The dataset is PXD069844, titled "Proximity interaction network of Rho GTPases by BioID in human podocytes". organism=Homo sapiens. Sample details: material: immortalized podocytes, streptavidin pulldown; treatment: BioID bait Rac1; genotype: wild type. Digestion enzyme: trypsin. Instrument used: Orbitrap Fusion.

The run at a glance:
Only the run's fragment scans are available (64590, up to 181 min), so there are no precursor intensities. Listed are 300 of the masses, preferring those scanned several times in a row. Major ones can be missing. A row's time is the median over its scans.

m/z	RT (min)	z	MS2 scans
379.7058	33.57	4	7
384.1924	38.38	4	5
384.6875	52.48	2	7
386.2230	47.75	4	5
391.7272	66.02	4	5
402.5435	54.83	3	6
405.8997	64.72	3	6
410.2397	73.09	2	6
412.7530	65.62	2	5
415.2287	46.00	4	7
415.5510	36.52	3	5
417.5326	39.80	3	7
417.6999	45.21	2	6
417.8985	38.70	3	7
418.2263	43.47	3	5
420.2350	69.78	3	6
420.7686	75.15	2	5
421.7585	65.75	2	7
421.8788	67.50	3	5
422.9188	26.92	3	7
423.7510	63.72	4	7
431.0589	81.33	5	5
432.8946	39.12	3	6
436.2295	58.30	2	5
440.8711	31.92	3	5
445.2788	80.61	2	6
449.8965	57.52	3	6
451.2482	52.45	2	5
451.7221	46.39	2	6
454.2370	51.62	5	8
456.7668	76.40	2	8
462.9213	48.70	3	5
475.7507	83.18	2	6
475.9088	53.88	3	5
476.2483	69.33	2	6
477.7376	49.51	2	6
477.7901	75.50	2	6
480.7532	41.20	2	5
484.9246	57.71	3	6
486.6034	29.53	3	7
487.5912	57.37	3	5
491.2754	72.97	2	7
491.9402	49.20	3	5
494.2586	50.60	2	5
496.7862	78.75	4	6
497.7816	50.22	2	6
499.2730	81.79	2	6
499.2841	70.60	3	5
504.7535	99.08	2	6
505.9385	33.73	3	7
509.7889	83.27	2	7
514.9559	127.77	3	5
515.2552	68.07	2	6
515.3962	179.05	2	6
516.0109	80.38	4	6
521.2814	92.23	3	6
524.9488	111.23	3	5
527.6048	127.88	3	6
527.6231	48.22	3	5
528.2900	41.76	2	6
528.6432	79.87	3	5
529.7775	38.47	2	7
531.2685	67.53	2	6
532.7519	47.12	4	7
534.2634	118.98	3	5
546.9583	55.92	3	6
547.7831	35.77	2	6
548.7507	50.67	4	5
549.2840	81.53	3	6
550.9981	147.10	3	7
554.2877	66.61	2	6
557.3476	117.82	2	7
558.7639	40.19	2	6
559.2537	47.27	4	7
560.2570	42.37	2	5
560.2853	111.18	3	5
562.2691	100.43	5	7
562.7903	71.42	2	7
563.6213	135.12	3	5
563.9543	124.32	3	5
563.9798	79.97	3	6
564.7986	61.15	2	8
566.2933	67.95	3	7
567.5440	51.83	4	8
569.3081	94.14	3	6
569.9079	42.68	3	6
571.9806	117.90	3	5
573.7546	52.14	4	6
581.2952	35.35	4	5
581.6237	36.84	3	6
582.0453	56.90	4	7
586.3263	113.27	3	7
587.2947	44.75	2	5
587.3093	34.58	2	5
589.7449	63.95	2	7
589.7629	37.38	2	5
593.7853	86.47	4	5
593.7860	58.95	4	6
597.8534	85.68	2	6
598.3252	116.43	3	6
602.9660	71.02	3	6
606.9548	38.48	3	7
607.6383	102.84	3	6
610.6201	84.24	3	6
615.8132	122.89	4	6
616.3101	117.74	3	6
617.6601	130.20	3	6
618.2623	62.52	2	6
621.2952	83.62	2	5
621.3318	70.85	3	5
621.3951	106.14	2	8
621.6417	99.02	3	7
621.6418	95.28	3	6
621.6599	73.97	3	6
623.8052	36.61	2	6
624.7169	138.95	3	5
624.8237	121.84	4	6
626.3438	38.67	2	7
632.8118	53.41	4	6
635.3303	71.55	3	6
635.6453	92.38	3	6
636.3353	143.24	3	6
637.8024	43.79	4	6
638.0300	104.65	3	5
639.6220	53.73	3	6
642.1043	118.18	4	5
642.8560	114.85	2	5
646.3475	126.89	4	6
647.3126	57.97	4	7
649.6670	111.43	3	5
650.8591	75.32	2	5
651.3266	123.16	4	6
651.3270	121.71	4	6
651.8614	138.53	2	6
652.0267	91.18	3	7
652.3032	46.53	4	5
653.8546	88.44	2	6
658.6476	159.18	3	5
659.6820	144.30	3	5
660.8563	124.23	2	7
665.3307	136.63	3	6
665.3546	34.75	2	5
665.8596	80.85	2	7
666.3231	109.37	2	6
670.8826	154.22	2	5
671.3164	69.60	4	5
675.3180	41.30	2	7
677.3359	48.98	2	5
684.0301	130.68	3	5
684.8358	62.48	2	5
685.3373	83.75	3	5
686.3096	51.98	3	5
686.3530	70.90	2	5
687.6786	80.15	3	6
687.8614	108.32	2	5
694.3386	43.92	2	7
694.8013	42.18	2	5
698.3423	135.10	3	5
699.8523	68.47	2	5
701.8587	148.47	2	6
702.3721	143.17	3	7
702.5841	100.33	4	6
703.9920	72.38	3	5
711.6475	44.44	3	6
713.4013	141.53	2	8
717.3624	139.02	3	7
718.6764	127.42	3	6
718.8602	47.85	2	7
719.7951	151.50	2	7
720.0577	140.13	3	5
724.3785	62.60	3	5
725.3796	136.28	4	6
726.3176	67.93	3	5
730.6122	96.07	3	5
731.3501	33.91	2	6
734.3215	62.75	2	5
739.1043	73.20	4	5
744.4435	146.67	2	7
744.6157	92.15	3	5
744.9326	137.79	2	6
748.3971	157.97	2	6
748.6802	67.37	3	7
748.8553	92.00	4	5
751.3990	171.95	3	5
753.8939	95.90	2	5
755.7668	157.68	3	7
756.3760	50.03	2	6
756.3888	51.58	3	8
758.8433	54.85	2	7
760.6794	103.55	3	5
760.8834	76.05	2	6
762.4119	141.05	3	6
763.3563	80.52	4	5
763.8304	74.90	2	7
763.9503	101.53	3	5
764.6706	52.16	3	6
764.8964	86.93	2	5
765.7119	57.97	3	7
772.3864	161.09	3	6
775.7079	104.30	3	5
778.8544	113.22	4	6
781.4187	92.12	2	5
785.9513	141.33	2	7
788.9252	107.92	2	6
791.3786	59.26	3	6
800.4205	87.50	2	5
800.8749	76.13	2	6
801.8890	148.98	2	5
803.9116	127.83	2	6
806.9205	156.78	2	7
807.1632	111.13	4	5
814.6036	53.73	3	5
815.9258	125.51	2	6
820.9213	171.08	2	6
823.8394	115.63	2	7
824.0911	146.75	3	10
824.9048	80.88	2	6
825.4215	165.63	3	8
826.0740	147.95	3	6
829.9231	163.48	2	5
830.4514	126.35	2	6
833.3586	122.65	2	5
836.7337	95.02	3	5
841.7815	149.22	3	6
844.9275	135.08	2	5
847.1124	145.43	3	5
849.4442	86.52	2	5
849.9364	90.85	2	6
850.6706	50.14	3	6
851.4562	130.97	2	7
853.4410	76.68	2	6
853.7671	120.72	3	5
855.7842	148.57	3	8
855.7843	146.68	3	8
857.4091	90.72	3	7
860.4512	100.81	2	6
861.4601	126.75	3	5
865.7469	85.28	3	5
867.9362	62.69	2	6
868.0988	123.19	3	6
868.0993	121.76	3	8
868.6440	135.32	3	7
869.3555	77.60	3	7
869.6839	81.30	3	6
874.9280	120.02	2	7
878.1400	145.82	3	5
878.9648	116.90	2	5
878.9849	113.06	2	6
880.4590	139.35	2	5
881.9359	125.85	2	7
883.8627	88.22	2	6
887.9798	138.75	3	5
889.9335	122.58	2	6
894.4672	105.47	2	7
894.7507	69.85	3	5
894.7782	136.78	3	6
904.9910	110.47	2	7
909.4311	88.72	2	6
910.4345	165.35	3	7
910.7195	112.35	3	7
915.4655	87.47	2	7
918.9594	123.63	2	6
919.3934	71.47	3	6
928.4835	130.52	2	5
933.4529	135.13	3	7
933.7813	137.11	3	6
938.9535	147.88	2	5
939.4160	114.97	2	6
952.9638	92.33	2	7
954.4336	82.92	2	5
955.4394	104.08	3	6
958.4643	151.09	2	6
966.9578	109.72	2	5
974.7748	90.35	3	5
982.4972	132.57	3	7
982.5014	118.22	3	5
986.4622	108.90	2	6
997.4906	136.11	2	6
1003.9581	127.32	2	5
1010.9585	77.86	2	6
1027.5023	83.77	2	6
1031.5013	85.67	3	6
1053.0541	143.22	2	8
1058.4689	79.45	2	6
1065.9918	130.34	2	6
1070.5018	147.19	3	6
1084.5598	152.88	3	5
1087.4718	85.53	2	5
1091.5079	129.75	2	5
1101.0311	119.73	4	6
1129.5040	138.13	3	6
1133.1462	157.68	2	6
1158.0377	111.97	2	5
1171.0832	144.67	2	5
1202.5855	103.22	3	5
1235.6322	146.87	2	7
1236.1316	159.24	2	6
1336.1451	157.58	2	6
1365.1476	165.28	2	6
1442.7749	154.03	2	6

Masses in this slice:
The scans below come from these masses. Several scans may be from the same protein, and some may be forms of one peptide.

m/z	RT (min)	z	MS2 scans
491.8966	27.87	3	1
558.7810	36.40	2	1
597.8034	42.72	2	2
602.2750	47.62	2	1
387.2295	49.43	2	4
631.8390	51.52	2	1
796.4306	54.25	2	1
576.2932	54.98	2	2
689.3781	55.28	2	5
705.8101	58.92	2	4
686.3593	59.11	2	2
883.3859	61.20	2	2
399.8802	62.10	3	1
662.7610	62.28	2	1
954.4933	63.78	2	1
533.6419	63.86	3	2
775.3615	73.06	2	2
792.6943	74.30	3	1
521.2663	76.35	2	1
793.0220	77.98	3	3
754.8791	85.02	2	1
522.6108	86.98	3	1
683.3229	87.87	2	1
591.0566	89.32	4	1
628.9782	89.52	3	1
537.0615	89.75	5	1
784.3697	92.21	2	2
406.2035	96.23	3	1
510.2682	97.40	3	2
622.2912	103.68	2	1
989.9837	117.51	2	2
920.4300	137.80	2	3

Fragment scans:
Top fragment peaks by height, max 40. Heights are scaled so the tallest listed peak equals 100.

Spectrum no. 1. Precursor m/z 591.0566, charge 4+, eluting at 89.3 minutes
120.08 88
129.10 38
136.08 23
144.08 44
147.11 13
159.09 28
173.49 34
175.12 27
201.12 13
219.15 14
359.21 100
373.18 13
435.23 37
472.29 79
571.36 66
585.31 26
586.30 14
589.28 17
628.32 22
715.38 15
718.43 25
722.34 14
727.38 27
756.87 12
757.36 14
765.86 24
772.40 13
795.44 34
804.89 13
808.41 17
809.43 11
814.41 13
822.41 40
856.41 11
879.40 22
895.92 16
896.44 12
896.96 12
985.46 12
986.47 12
Top hit: SREPTGVEENKTDSLFVLPSR, probability 0.99
Source protein: E3 ubiquitin-protein ligase RBBP6 (RBBP6, Q7Z6E9)
Peak annotations:
mz,ion
175.12,y1
359.21,y3
472.29,y4
571.36,y5
718.43,y6
373.18,b3
727.38,b7
856.41,b8
985.46,b9
722.34,b13²⁺
765.86,b14²⁺
822.41,b15²⁺
895.92,b16²⁺
201.12,internal SL
120.08,imm. F

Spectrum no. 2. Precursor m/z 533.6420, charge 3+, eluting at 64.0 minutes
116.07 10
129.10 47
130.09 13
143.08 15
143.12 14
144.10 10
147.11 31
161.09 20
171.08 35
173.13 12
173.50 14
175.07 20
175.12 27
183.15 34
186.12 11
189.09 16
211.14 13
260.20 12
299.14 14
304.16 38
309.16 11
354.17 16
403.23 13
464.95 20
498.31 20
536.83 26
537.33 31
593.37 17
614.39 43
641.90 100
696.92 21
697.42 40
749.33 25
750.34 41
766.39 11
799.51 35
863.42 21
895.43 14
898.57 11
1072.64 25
Top hit: STQPISSVGKPASVIK, probability 0.99
Source protein: E3 ubiquitin-protein ligase RBBP6 (RBBP6, Q7Z6E9)
Peak annotations:
mz,ion
147.11,y1
260.20,y2
614.39,y6
799.51,y8
898.57,y9
1072.64,y11
536.83,y11²⁺
593.37,y12²⁺
641.90,y13²⁺
189.09,b2
129.10,y1-H2O
130.09,y1-NH3
696.92,y14-H2O²⁺
697.42,y14-NH3²⁺
171.08,b2-H2O
299.14,b3-H2O
161.09,a2
175.07,internal SS
183.15,internal PI-CO
186.12,internal GK
211.14,internal PI
537.33,y11²⁺ isotope

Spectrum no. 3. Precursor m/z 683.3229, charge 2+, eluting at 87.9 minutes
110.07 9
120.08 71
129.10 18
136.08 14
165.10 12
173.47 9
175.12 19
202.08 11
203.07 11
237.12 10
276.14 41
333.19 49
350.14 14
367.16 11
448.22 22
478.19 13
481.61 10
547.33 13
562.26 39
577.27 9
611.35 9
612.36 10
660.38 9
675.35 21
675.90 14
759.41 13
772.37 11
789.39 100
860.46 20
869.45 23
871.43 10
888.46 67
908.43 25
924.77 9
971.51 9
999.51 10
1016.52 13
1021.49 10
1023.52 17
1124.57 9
Top hit: SDFQVNLNN[Deamidated]ASR, probability 0.98
Source protein: Catenin delta-1 (CTNND1, O60716)
Peak annotations:
mz,ion
175.12,y1
333.19,y3
448.22,y4
562.26,y5
675.35,y6
789.39,y7
888.46,y8
1016.52,y9
203.07,b2
350.14,b3
478.19,b4
577.27,b5
772.37,y7-NH3
871.43,y8-NH3
276.14,internal FQ
120.08,imm. F

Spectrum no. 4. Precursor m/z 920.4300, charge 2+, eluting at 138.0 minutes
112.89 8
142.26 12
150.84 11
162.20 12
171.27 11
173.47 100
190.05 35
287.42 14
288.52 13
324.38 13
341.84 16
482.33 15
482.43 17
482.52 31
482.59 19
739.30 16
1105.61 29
Top hit: [Acetyl]-M[Oxidation]DDSEVESTASILASVK, probability 0.60
Source protein: Catenin delta-1 (CTNND1, O60716), if the peptide is right
Peak annotations:
mz,ion
1105.61,y11
190.05,b1

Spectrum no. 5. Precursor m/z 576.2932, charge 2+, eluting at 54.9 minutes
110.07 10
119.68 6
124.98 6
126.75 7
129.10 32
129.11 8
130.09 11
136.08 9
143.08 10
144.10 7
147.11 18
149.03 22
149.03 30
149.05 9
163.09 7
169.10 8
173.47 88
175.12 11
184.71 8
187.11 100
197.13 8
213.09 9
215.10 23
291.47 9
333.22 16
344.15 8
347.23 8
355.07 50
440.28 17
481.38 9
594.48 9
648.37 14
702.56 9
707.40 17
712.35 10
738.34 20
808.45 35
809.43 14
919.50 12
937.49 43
Top hit: DVETTSSVSVK, probability 0.99
Source protein: BRCA1-A complex subunit RAP80 (UIMC1, Q96RL1)
Peak annotations:
mz,ion
147.11,y1
333.22,y3
707.40,y7
808.45,y8
937.49,y9
215.10,b2
344.15,b3
129.10,y1-H2O
130.09,y1-NH3
187.11,a2

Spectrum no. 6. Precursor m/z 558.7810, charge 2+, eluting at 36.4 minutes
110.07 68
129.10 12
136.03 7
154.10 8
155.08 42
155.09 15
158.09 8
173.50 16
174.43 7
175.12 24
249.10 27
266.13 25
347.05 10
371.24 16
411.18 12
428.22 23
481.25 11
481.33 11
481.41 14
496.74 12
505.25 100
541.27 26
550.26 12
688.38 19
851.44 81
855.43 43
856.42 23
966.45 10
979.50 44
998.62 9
Top hit: HQYNAQLSR, probability 0.99
Source protein: Trichoplein keratin filament-binding protein (TCHP, Q9BT92)
Peak annotations:
mz,ion
175.12,y1
688.38,y6
851.44,y7
979.50,y8
266.13,b2
855.43,b7
428.22,b7²⁺
158.09,y1-NH3
481.25,y8-H2O²⁺
249.10,b2-NH3
411.18,b3-H2O
550.26,precursor-NH3²⁺
110.07,imm. H

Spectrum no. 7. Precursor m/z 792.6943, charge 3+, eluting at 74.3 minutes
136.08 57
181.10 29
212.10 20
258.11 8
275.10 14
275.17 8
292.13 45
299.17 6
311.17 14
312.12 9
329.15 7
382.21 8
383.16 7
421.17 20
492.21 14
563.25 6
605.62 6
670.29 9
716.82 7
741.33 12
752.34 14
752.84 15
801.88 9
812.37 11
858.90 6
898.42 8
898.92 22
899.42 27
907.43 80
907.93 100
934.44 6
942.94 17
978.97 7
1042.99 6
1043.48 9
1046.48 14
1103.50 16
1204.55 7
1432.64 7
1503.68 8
Top hit: YQEAAPNVANNTGPHAASC[Carboxymethyl]FGAK, probability 0.99
Source protein: Catenin delta-1 (CTNND1, O60716)
Peak annotations:
mz,ion
275.17,y3
670.29,y6
741.33,y7
812.37,y8
1046.48,y10
1103.50,y11
1204.55,y12
1432.64,y14
716.82,y14²⁺
1503.68,y15
752.34,y15²⁺
801.88,y16²⁺
858.90,y17²⁺
907.43,y18²⁺
942.94,y19²⁺
1042.99,y21²⁺
292.13,b2
421.17,b3
492.21,b4
563.25,b5
898.42,y18-H2O²⁺
898.92,y18-NH3²⁺
934.44,y19-NH3²⁺
275.10,b2-NH3
212.10,internal PN
258.11,internal QE
311.17,internal PNV
329.15,internal QEA
382.21,internal APNV
136.08,imm. Y
752.84,y15²⁺ isotope
899.42,y18-NH3²⁺ isotope
907.93,y18²⁺ isotope
1043.48,y21²⁺ isotope

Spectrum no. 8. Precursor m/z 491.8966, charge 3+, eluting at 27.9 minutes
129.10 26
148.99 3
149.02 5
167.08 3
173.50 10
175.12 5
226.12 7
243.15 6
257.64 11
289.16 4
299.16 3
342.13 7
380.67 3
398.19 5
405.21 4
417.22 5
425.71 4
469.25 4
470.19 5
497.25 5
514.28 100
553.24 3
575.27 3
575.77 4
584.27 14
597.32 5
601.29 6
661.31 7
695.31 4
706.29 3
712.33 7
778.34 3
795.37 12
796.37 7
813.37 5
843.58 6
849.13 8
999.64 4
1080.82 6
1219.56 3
Top hit: KNPEDQTM[Oxidation]PQNR, probability 0.99
Source protein: Serine protease FAM111A (FAM111A, Q96PZ2)
Peak annotations:
mz,ion
175.12,y1
289.16,y2
417.22,y3
514.28,y4
257.64,y4²⁺
661.31,y5
243.15,b2
469.25,b4
584.27,b5
712.33,b6
813.37,b7
497.25,y4-NH3
597.32,y5-CH4SO
226.12,b2-NH3
695.31,b6-NH3
795.37,b7-H2O
796.37,b7-NH3
398.19,b7-H2O²⁺
342.13,internal PED
470.19,internal PEDQ

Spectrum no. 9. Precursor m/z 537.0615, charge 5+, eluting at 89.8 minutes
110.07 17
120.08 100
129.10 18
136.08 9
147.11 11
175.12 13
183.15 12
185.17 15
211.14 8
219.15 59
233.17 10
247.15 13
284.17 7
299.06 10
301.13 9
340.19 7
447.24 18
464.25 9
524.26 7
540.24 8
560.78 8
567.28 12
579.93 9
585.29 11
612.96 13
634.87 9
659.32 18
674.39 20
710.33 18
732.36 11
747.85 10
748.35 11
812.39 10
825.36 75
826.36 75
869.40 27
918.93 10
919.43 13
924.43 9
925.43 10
Top hit: PLEGTSFIVDQANRPHC[Carboxymethyl]VPDYHK, probability 0.99
Source protein: Zyxin (ZYX, Q15942)
Peak annotations:
mz,ion
147.11,y1
284.17,y2
447.24,y3
659.32,y5
747.85,y12²⁺
869.40,y14²⁺
579.93,y14³⁺
918.93,y15²⁺
612.96,y15³⁺
211.14,b2
340.19,b3
585.29,b6
732.36,b7
129.10,y1-H2O
567.28,b6-H2O
183.15,a2
110.07,imm. H
120.08,imm. F
136.08,imm. Y
748.35,y12²⁺ isotope
919.43,y15²⁺ isotope

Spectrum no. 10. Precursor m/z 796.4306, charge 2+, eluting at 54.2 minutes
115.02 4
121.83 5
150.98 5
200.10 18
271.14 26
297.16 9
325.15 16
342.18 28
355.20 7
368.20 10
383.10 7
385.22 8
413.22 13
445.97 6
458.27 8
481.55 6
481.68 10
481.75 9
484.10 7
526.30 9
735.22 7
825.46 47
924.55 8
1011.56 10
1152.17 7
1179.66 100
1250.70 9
Top hit: AQAAAPASVPAQAPK[Carboxymethyl]R, probability 0.40
Source protein: Large ribosomal subunit protein eL29 (RPL29, P47914), if the peptide is right
Peak annotations:
mz,ion
458.27,y3
825.46,y7
1011.56,y9
1179.66,y11
1250.70,y12
200.10,b2
271.14,b3
342.18,b4
413.22,b5
325.15,b4-NH3
385.22,a5
297.16,internal PAQ
355.20,internal APK[Carboxymethyl]
368.20,internal PAQA

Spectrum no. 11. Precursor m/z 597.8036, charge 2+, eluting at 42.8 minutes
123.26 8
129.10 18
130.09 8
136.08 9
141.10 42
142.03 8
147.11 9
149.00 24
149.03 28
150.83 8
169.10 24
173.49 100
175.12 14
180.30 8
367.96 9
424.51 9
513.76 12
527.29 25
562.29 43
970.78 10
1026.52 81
Top hit: APPATETPGPEK, probability 0.90
Source protein: Scavenger receptor class F member 2 (SCARF2, Q96GP6)
Peak annotations:
mz,ion
147.11,y1
527.29,y5
1026.52,y10
513.76,y10²⁺
562.29,y11²⁺
169.10,b2
129.10,y1-H2O
130.09,y1-NH3
141.10,a2

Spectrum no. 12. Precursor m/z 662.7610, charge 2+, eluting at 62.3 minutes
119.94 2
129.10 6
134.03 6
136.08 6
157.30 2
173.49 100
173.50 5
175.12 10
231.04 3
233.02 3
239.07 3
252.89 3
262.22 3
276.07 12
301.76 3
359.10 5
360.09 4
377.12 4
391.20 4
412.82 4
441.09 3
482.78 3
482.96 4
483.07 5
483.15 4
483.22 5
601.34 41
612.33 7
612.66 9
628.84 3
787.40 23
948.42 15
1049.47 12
Top hit: C[Carboxymethyl]NTC[Carboxymethyl]GEPITDR, probability 0.99
Source protein: Zyxin (ZYX, Q15942)
Peak annotations:
mz,ion
175.12,y1
391.20,y3
601.34,y5
787.40,y7
948.42,y8
1049.47,y9
276.07,b2
377.12,b3
359.10,b3-H2O
360.09,b3-NH3
134.03,a1

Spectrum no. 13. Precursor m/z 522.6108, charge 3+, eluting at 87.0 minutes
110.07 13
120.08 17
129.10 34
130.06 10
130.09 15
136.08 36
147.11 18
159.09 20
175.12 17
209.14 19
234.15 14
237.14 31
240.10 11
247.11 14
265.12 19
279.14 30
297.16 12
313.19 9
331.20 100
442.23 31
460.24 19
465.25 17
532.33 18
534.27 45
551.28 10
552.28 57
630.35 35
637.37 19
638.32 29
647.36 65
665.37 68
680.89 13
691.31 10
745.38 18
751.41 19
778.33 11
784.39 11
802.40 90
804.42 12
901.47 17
Top hit: HVIDSIVGDGIEPSK, probability 0.99
Source protein: Serine protease FAM111A (FAM111A, Q96PZ2)
Peak annotations:
mz,ion
147.11,y1
234.15,y2
331.20,y3
460.24,y4
630.35,y6
745.38,y7
802.40,y8
901.47,y9
237.14,b2
465.25,b4
552.28,b5
665.37,b6
129.10,y1-H2O
130.09,y1-NH3
313.19,y3-H2O
442.23,y4-H2O
784.39,y8-H2O
534.27,b5-H2O
647.36,b6-H2O
209.14,a2
637.37,a6
110.07,imm. H

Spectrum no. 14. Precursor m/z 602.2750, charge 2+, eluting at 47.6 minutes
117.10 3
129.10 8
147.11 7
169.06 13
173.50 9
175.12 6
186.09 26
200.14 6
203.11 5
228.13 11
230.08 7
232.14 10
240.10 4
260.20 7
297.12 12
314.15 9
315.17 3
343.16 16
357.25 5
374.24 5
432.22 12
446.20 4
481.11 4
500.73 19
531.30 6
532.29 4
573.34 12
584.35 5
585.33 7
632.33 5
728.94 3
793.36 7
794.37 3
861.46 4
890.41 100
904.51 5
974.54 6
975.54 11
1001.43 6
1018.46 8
Top hit: GQQPC[Carboxymethyl]TVAEGR, probability 0.99
Source protein: Scavenger receptor class F member 2 (SCARF2, Q96GP6)
Peak annotations:
mz,ion
175.12,y1
232.14,y2
432.22,y4
531.30,y5
632.33,y6
793.36,y7
890.41,y8
1018.46,y9
186.09,b2
314.15,b3
1001.43,y9-NH3
500.73,y9-H2O²⁺
169.06,b2-NH3
297.12,b3-NH3

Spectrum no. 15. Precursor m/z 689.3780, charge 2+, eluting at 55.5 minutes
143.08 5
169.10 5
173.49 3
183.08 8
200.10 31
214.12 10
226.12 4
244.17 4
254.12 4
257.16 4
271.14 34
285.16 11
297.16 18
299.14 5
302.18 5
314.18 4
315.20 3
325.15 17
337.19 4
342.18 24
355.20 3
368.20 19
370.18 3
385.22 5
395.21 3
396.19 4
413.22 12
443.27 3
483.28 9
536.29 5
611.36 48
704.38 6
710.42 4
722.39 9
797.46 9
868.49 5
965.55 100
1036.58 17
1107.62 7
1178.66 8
Top hit: AQAAAPASVPAQAPK, probability 0.99
Source protein: Large ribosomal subunit protein eL29 (RPL29, P47914)
Peak annotations:
mz,ion
244.17,y2
315.20,y3
443.27,y4
611.36,y6
710.42,y7
797.46,y8
868.49,y9
965.55,y10
483.28,y10²⁺
1036.58,y11
1107.62,y12
1178.66,y13
200.10,b2
271.14,b3
342.18,b4
413.22,b5
183.08,b2-NH3
254.12,b3-NH3
325.15,b4-NH3
395.21,b5-H2O
396.19,b5-NH3
314.18,a4
385.22,a5
143.08,internal AA
169.10,internal AP
214.12,internal AAA
297.16,internal PAQ
355.20,internal PASV
368.20,internal PAQA

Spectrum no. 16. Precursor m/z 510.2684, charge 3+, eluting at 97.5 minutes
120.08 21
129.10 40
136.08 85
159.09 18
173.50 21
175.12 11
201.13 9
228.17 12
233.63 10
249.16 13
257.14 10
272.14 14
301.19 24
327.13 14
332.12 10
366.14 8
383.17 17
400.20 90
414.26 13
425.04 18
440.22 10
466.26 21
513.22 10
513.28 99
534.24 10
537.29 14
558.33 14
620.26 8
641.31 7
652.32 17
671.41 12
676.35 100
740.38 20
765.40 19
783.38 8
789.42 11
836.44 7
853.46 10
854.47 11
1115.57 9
Top hit: unassigned

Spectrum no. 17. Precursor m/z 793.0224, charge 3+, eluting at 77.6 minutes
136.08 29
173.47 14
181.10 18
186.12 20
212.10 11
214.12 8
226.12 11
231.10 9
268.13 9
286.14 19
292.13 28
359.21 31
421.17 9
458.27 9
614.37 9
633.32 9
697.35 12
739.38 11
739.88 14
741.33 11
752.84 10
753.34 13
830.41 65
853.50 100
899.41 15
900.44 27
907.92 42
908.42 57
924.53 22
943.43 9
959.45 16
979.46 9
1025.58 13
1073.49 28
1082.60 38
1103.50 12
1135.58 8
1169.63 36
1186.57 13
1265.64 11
Top hit: YQEAAPNVAN[Deamidated]NTGPHAASC[Carboxymethyl]FGAK, probability 0.45; alternatively YQEAAPNVANN[Deamidated]TGPHAASC[Carboxymethyl]FGAK, probability 0.35; alternatively YQEAAPN[Deamidated]VANNTGPHAASC[Carboxymethyl]FGAK, probability 0.05
Source protein: Catenin delta-1 (CTNND1, O60716)
Peak annotations under the best match:
mz,ion
741.33,y7
1103.50,y11
752.84,y15²⁺
907.92,y18²⁺
943.43,y19²⁺
292.13,b2
421.17,b3
899.41,y18-NH3²⁺
136.08,imm. Y
753.34,y15²⁺ isotope
908.42,y18²⁺ isotope

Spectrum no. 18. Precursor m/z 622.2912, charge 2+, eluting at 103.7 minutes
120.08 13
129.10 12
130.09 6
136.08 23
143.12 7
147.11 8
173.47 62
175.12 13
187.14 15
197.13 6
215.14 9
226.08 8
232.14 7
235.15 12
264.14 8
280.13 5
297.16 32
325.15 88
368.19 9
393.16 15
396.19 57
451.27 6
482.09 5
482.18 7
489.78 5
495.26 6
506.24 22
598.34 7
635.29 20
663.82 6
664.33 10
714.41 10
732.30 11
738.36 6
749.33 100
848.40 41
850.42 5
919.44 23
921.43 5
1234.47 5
Top hit: [Gln->pyro-Glu]-QNVAVNELC[Carboxymethyl]GR, probability 0.99
Source protein: Zyxin (ZYX, Q15942)
Peak annotations:
mz,ion
175.12,y1
232.14,y2
393.16,y3
506.24,y4
635.29,y5
749.33,y6
848.40,y7
919.44,y8
226.08,b2
325.15,b3
396.19,b4
495.26,b5
732.30,y6-NH3
297.16,a3
368.19,a4

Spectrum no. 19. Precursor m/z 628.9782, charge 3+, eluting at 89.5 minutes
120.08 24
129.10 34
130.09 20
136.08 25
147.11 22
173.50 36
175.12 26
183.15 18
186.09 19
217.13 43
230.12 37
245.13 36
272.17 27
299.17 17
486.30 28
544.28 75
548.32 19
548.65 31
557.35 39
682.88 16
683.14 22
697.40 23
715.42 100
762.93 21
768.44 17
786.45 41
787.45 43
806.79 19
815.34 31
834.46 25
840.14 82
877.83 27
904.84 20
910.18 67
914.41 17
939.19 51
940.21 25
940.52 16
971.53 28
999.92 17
Top hit: N[Deamidated]GNGGPGPYVGQAGTATLPR, probability 0.55; alternatively NGN[Deamidated]GGPGPYVGQAGTATLPR, probability 0.30
Source protein: Catenin delta-1 (CTNND1, O60716)
Peak annotations under the best match:
mz,ion
175.12,y1
272.17,y2
486.30,y4
557.35,y5
715.42,y7
786.45,y8
971.53,y10
815.34,b9
914.41,b10
768.44,y8-H2O
230.12,internal AGT
136.08,imm. Y

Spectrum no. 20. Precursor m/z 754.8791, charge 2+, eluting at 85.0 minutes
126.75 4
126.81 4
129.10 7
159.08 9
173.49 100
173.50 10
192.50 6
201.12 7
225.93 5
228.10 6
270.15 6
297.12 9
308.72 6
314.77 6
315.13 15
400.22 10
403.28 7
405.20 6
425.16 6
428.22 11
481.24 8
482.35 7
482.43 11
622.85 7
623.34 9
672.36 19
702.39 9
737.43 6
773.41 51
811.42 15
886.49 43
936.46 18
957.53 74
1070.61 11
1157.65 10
Top hit: unknown

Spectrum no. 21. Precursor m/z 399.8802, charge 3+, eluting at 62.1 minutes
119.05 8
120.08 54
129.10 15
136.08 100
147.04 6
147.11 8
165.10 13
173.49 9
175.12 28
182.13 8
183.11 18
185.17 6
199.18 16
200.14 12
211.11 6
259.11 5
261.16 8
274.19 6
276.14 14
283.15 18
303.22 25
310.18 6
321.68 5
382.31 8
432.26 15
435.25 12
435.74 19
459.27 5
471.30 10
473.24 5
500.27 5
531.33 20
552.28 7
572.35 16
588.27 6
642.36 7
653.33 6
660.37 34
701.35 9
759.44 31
Top hit: YFQVEVEKR, probability 0.99
Source protein: Serine protease FAM111A (FAM111A, Q96PZ2)
Peak annotations:
mz,ion
175.12,y1
303.22,y2
432.26,y3
531.33,y4
660.37,y5
759.44,y6
642.36,y5-H2O
321.68,y5-H2O²⁺
435.25,y7-H2O²⁺
435.74,y7-NH3²⁺
283.15,a2
276.14,internal FQ
120.08,imm. F
136.08,imm. Y

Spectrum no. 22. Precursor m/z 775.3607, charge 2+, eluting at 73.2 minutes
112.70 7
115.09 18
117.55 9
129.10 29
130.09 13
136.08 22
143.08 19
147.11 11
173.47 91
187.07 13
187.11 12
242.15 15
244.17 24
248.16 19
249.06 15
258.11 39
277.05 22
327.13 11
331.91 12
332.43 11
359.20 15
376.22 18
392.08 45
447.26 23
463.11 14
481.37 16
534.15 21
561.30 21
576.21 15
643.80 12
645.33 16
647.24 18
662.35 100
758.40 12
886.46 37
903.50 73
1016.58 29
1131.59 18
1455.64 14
Top hit: AADC[Carboxymethyl]DLQITNAQTK, probability 0.99
Source protein: E3 ubiquitin-protein ligase RBBP6 (RBBP6, Q7Z6E9)
Peak annotations:
mz,ion
147.11,y1
248.16,y2
376.22,y3
447.26,y4
561.30,y5
662.35,y6
903.50,y8
1016.58,y9
1131.59,y10
143.08,b2
258.11,b3
534.15,b5
647.24,b6
129.10,y1-H2O
130.09,y1-NH3
359.20,y3-NH3
645.33,y6-NH3
758.40,y7-NH3
886.46,y8-NH3
115.09,a2
187.07,internal AD
242.15,internal LQ
249.06,internal DC[Carboxymethyl]-CO
277.05,internal DC[Carboxymethyl]
392.08,internal DC[Carboxymethyl]D
463.11,internal ADC[Carboxymethyl]D

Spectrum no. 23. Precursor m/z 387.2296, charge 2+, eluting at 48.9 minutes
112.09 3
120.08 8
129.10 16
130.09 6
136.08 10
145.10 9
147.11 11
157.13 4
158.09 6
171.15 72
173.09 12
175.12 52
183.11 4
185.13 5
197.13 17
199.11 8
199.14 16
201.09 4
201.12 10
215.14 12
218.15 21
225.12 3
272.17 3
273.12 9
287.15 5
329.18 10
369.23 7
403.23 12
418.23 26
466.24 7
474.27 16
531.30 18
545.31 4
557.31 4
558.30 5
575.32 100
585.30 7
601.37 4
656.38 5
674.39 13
Top hit: VVTALDR, probability 0.90
Source protein: Paxillin (PXN, P49023)
Peak annotations:
mz,ion
175.12,y1
403.23,y3
474.27,y4
575.32,y5
674.39,y6
199.14,b2
158.09,y1-NH3
273.12,y2-NH3
557.31,y5-H2O
656.38,y6-H2O
329.18,y6-NH3²⁺
171.15,a2
145.10,internal TA-CO
157.13,internal AL-CO
173.09,internal TA
183.11,internal VT-H2O
185.13,internal AL
201.12,internal VT
112.09,imm. R-NH3

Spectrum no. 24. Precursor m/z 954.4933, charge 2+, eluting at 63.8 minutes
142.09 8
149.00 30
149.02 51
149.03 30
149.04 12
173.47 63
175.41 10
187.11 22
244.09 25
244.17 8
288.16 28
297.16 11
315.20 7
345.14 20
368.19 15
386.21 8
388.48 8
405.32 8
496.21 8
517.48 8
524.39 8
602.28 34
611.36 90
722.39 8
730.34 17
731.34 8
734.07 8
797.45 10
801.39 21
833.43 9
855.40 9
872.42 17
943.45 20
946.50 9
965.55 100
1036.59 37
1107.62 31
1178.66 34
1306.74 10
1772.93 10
Compared with scan 15, the neutral mass is about 530.23 Da heavier. Shared peaks include that scan's y2, y3, y6, y8, y10, y11, y12 and y13. Moved by the same mass: scan 15's b2 to 730.34 (b6 here), b3 to 801.39 (b7 here), b4 to 872.42 (b8 here), b5 to 943.45 (b9 here).
Top hit: DQTK[Carboxymethyl]AQAAAPASVPAQAPK, probability 0.75
Source protein: Large ribosomal subunit protein eL29 (RPL29, P47914), if the peptide is right
Peak annotations:
mz,ion
244.17,y2
315.20,y3
611.36,y6
797.45,y8
965.55,y10
1036.59,y11
1107.62,y12
1178.66,y13
1306.74,y14
244.09,b2
345.14,b3
602.28,b5
730.34,b6
801.39,b7
872.42,b8
943.45,b9
855.40,b8-NH3
187.11,internal SV
288.16,internal TK[Carboxymethyl]
297.16,internal PAQ
368.19,internal PAQA
386.21,internal K[Carboxymethyl]AQ

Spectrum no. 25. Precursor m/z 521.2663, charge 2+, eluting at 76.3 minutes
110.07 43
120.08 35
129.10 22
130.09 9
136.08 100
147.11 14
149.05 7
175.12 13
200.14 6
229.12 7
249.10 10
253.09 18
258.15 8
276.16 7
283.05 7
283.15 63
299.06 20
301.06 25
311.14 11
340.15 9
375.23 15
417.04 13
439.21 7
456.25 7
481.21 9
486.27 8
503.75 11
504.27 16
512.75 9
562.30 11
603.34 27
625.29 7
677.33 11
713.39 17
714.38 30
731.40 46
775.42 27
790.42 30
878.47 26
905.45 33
Compared with scan 21, the neutral mass is about 156.10 Da lighter. Moved by the same mass: scan 21's y2 to 147.11 (y1 here), y3 to 276.16 (y2 here), y4 to 375.23 (y3 here), y5 to 504.27 (y4 here), y6 to 603.34 (y5 here).
Top hit: YFQVEVEK, probability 0.99
Source protein: Serine protease FAM111A (FAM111A, Q96PZ2)
Peak annotations:
mz,ion
147.11,y1
276.16,y2
375.23,y3
504.27,y4
603.34,y5
731.40,y6
878.47,y7
311.14,b2
129.10,y1-H2O
130.09,y1-NH3
258.15,y2-H2O
713.39,y6-H2O
714.38,y6-NH3
283.15,a2
512.75,precursor-NH3²⁺
229.12,internal VE
456.25,internal QVEV
120.08,imm. F
136.08,imm. Y
Likely also present: HDLDLIC[Carboxymethyl]R, 2+, precursor 521.75. Ions: y1 175.12, b2 253.09, b4 481.21, y4 562.30, y5 677.33, y6 790.42, y7 905.45

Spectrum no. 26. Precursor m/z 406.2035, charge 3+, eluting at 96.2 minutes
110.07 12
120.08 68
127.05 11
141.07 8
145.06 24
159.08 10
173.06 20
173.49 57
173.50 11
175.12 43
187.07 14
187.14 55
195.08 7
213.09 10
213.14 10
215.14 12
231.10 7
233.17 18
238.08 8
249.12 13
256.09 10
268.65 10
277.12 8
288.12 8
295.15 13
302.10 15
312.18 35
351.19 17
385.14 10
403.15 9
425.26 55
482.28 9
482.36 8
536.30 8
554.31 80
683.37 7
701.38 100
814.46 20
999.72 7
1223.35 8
Top hit: N[Deamidated]GETLFELHR, probability 0.98
Source protein: Serine protease FAM111A (FAM111A, Q96PZ2)
Peak annotations:
mz,ion
175.12,y1
312.18,y2
425.26,y3
213.14,y3²⁺
554.31,y4
701.38,y5
351.19,y5²⁺
814.46,y6
173.06,b2
302.10,b3
403.15,b4
295.15,y2-NH3
536.30,y4-H2O
268.65,y4-H2O²⁺
683.37,y5-H2O
385.14,b4-H2O
145.06,a2
159.08,internal GE-CO
187.07,internal GE
187.14,internal TL-CO
213.09,internal ET-H2O
215.14,internal TL
231.10,internal ET
249.12,internal FE-CO
277.12,internal FE
288.12,internal GET
110.07,imm. H
120.08,imm. F

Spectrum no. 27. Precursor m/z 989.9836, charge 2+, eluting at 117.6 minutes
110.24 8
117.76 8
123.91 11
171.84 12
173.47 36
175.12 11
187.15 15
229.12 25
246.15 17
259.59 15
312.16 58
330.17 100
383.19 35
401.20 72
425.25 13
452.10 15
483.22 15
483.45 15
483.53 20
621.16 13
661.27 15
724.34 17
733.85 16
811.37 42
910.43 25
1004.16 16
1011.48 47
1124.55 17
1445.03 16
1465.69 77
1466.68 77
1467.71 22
Top hit: IDTIAPDEITVSSDFEAR, probability 0.98
Source protein: Ephrin type-A receptor 2 (EPHA2, P29317)
Peak annotations:
mz,ion
175.12,y1
246.15,y2
724.34,y6
811.37,y7
910.43,y8
1011.48,y9
1124.55,y10
1465.69,y13
229.12,b2
330.17,b3
312.16,b3-H2O
425.25,b4-H2O
401.20,internal DTIA
1466.68,y13 isotope

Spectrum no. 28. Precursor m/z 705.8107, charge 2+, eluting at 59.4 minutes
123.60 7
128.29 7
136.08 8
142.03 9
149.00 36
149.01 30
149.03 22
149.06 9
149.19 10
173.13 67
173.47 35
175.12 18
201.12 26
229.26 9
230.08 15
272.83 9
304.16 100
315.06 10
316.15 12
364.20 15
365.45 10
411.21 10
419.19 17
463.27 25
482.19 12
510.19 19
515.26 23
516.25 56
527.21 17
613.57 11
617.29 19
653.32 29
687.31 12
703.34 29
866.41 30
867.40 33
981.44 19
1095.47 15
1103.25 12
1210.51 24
Top hit: SLDNNYSTPN[Deamidated]ER, probability 0.98
Source protein: Catenin delta-1 (CTNND1, O60716)
Peak annotations:
mz,ion
175.12,y1
304.16,y2
419.19,y3
516.25,y4
617.29,y5
867.40,y7
981.44,y8
1095.47,y9
1210.51,y10
201.12,b2
316.15,b3
687.31,y6-NH3
527.21,b5-NH3
173.13,a2
230.08,internal DN
136.08,imm. Y

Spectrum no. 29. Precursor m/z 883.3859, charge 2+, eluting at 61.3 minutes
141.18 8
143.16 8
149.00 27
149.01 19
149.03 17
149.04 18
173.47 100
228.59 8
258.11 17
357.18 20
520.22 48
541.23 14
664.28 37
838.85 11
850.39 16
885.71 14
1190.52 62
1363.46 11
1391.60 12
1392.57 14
Top hit: TSSVSNPQDSVGSPC[Carboxymethyl]SR, probability 0.90
Source protein: Paxillin (PXN, P49023)
Peak annotations:
mz,ion
520.22,y4
664.28,y6
850.39,y8
1190.52,y11
1391.60,y13
258.11,b3-H2O
357.18,b4-H2O

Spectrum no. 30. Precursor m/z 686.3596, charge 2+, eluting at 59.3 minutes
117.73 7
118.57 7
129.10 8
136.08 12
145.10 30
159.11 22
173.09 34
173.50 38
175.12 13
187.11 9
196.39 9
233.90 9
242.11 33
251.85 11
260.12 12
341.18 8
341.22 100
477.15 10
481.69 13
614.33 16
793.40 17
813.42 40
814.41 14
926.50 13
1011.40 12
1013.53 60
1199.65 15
Top hit: TASVSINQTEPPK, probability 0.99
Source protein: Ephrin type-A receptor 2 (EPHA2, P29317)
Peak annotations:
mz,ion
341.22,y3
813.42,y7
926.50,y8
1013.53,y9
1199.65,y11
173.09,b2
260.12,b3
129.10,y1-H2O
242.11,b3-H2O
341.18,b4-H2O
145.10,a2
159.11,internal SV-CO
187.11,internal SV

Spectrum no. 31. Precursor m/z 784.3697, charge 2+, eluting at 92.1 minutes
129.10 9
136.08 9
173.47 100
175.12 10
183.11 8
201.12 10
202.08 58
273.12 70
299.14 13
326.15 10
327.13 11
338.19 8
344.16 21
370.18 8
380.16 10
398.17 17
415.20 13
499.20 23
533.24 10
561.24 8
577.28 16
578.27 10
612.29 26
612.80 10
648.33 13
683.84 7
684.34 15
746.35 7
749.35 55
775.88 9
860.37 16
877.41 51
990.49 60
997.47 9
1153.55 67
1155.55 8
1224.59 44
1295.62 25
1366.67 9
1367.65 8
Top hit: SNAAAYLQHLC[Carboxymethyl]YR, probability 0.99
Source protein: Catenin delta-1 (CTNND1, O60716)
Peak annotations:
mz,ion
175.12,y1
338.19,y2
499.20,y3
612.29,y4
749.35,y5
877.41,y6
990.49,y7
1153.55,y8
577.28,y8²⁺
1224.59,y9
612.80,y9²⁺
1295.62,y10
648.33,y10²⁺
1366.67,y11
683.84,y11²⁺
202.08,b2
273.12,b3
344.16,b4
415.20,b5
578.27,b6
860.37,y6-NH3
326.15,b4-H2O
327.13,b4-NH3
398.17,b5-NH3
136.08,imm. Y

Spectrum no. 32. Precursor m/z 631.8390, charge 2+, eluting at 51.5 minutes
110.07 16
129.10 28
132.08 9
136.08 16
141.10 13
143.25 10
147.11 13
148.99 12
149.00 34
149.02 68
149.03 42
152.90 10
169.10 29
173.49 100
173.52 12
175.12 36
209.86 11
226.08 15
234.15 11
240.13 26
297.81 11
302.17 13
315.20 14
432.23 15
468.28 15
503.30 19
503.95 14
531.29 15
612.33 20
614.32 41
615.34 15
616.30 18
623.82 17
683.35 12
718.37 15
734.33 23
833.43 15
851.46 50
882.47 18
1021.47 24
Top hit: no peptide assigned

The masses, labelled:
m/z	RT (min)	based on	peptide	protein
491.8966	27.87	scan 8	KNPEDQTM[Oxidation]PQNR	FAM111A
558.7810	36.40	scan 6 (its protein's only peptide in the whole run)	HQYNAQLSR	TCHP (rests on one peptide)
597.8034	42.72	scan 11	APPATETPGPEK	SCARF2
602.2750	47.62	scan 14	GQQPC[Carboxymethyl]TVAEGR	SCARF2
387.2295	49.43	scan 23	VVTALDR	PXN
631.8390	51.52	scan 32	unassigned	-
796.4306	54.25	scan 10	AQAAAPASVPAQAPK[Carboxymethyl]R (only a guess)	RPL29, if the peptide is right
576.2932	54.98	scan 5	DVETTSSVSVK	UIMC1
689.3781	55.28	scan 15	AQAAAPASVPAQAPK	RPL29
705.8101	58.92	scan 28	SLDNNYSTPN[Deamidated]ER	CTNND1
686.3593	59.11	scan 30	TASVSINQTEPPK	EPHA2
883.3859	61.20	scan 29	TSSVSNPQDSVGSPC[Carboxymethyl]SR	PXN
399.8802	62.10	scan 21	YFQVEVEKR	FAM111A
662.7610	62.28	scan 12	C[Carboxymethyl]NTC[Carboxymethyl]GEPITDR	ZYX
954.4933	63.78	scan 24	DQTK[Carboxymethyl]AQAAAPASVPAQAPK (uncertain)	RPL29, if the peptide is right
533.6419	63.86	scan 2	STQPISSVGKPASVIK	RBBP6
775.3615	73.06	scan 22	AADC[Carboxymethyl]DLQITNAQTK	RBBP6
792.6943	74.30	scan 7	YQEAAPNVANNTGPHAASC[Carboxymethyl]FGAK	CTNND1
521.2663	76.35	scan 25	YFQVEVEK	FAM111A
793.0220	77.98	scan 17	YQEAAPNVAN[Deamidated]NTGPHAASC[Carboxymethyl]FGAK (site uncertain)	CTNND1
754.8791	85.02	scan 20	unassigned	-
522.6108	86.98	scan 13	HVIDSIVGDGIEPSK	FAM111A
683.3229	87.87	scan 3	SDFQVNLNN[Deamidated]ASR	CTNND1
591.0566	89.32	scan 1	SREPTGVEENKTDSLFVLPSR	RBBP6
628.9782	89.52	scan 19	N[Deamidated]GNGGPGPYVGQAGTATLPR (site uncertain)	CTNND1
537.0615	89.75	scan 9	PLEGTSFIVDQANRPHC[Carboxymethyl]VPDYHK	ZYX
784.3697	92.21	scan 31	SNAAAYLQHLC[Carboxymethyl]YR	CTNND1
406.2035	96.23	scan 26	N[Deamidated]GETLFELHR	FAM111A
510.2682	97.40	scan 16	unassigned	-
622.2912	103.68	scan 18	[Gln->pyro-Glu]-QNVAVNELC[Carboxymethyl]GR	ZYX
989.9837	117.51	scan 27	IDTIAPDEITVSSDFEAR	EPHA2
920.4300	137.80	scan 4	[Acetyl]-M[Oxidation]DDSEVESTASILASVK (uncertain)	CTNND1, if the peptide is right

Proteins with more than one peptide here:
- Scans 1, 2 and 22: 3 peptides of E3 ubiquitin-protein ligase RBBP6 (RBBP6, Q7Z6E9). These scans cover residues 41-54, 960-980 and 1335-1350 of its 1792 residues.
- Scans 3, 7, 17, 19, 28 and 31: 5 peptides of Catenin delta-1 (CTNND1, O60716). These scans cover residues 185-204, 384-396, 600-622, 847-858 and 899-910 of its 968 residues. Scan 4 may belong here too.
- Scans 8, 13, 21, 25 and 26: 5 peptides of Serine protease FAM111A (FAM111A, Q96PZ2). These scans cover residues 65-76, 263-271, 322-331 and 385-399 of its 611 residues.
- Scans 9, 12 and 18: 3 peptides of Zyxin (ZYX, Q15942). These scans cover residues 376-386, 444-454 and 476-498 of its 572 residues.
- Scans 11 and 14: 2 peptides of Scavenger receptor class F member 2 (SCARF2, Q96GP6). These scans cover residues 291-301 and 820-831 of its 871 residues.
- Scans 23 and 29: 2 peptides of Paxillin (PXN, P49023). These scans cover residues 94-110 and 428-434 of its 591 residues.
- Scans 27 and 30: 2 peptides of Ephrin type-A receptor 2 (EPHA2, P29317). These scans cover residues 142-159 and 429-441 of its 976 residues.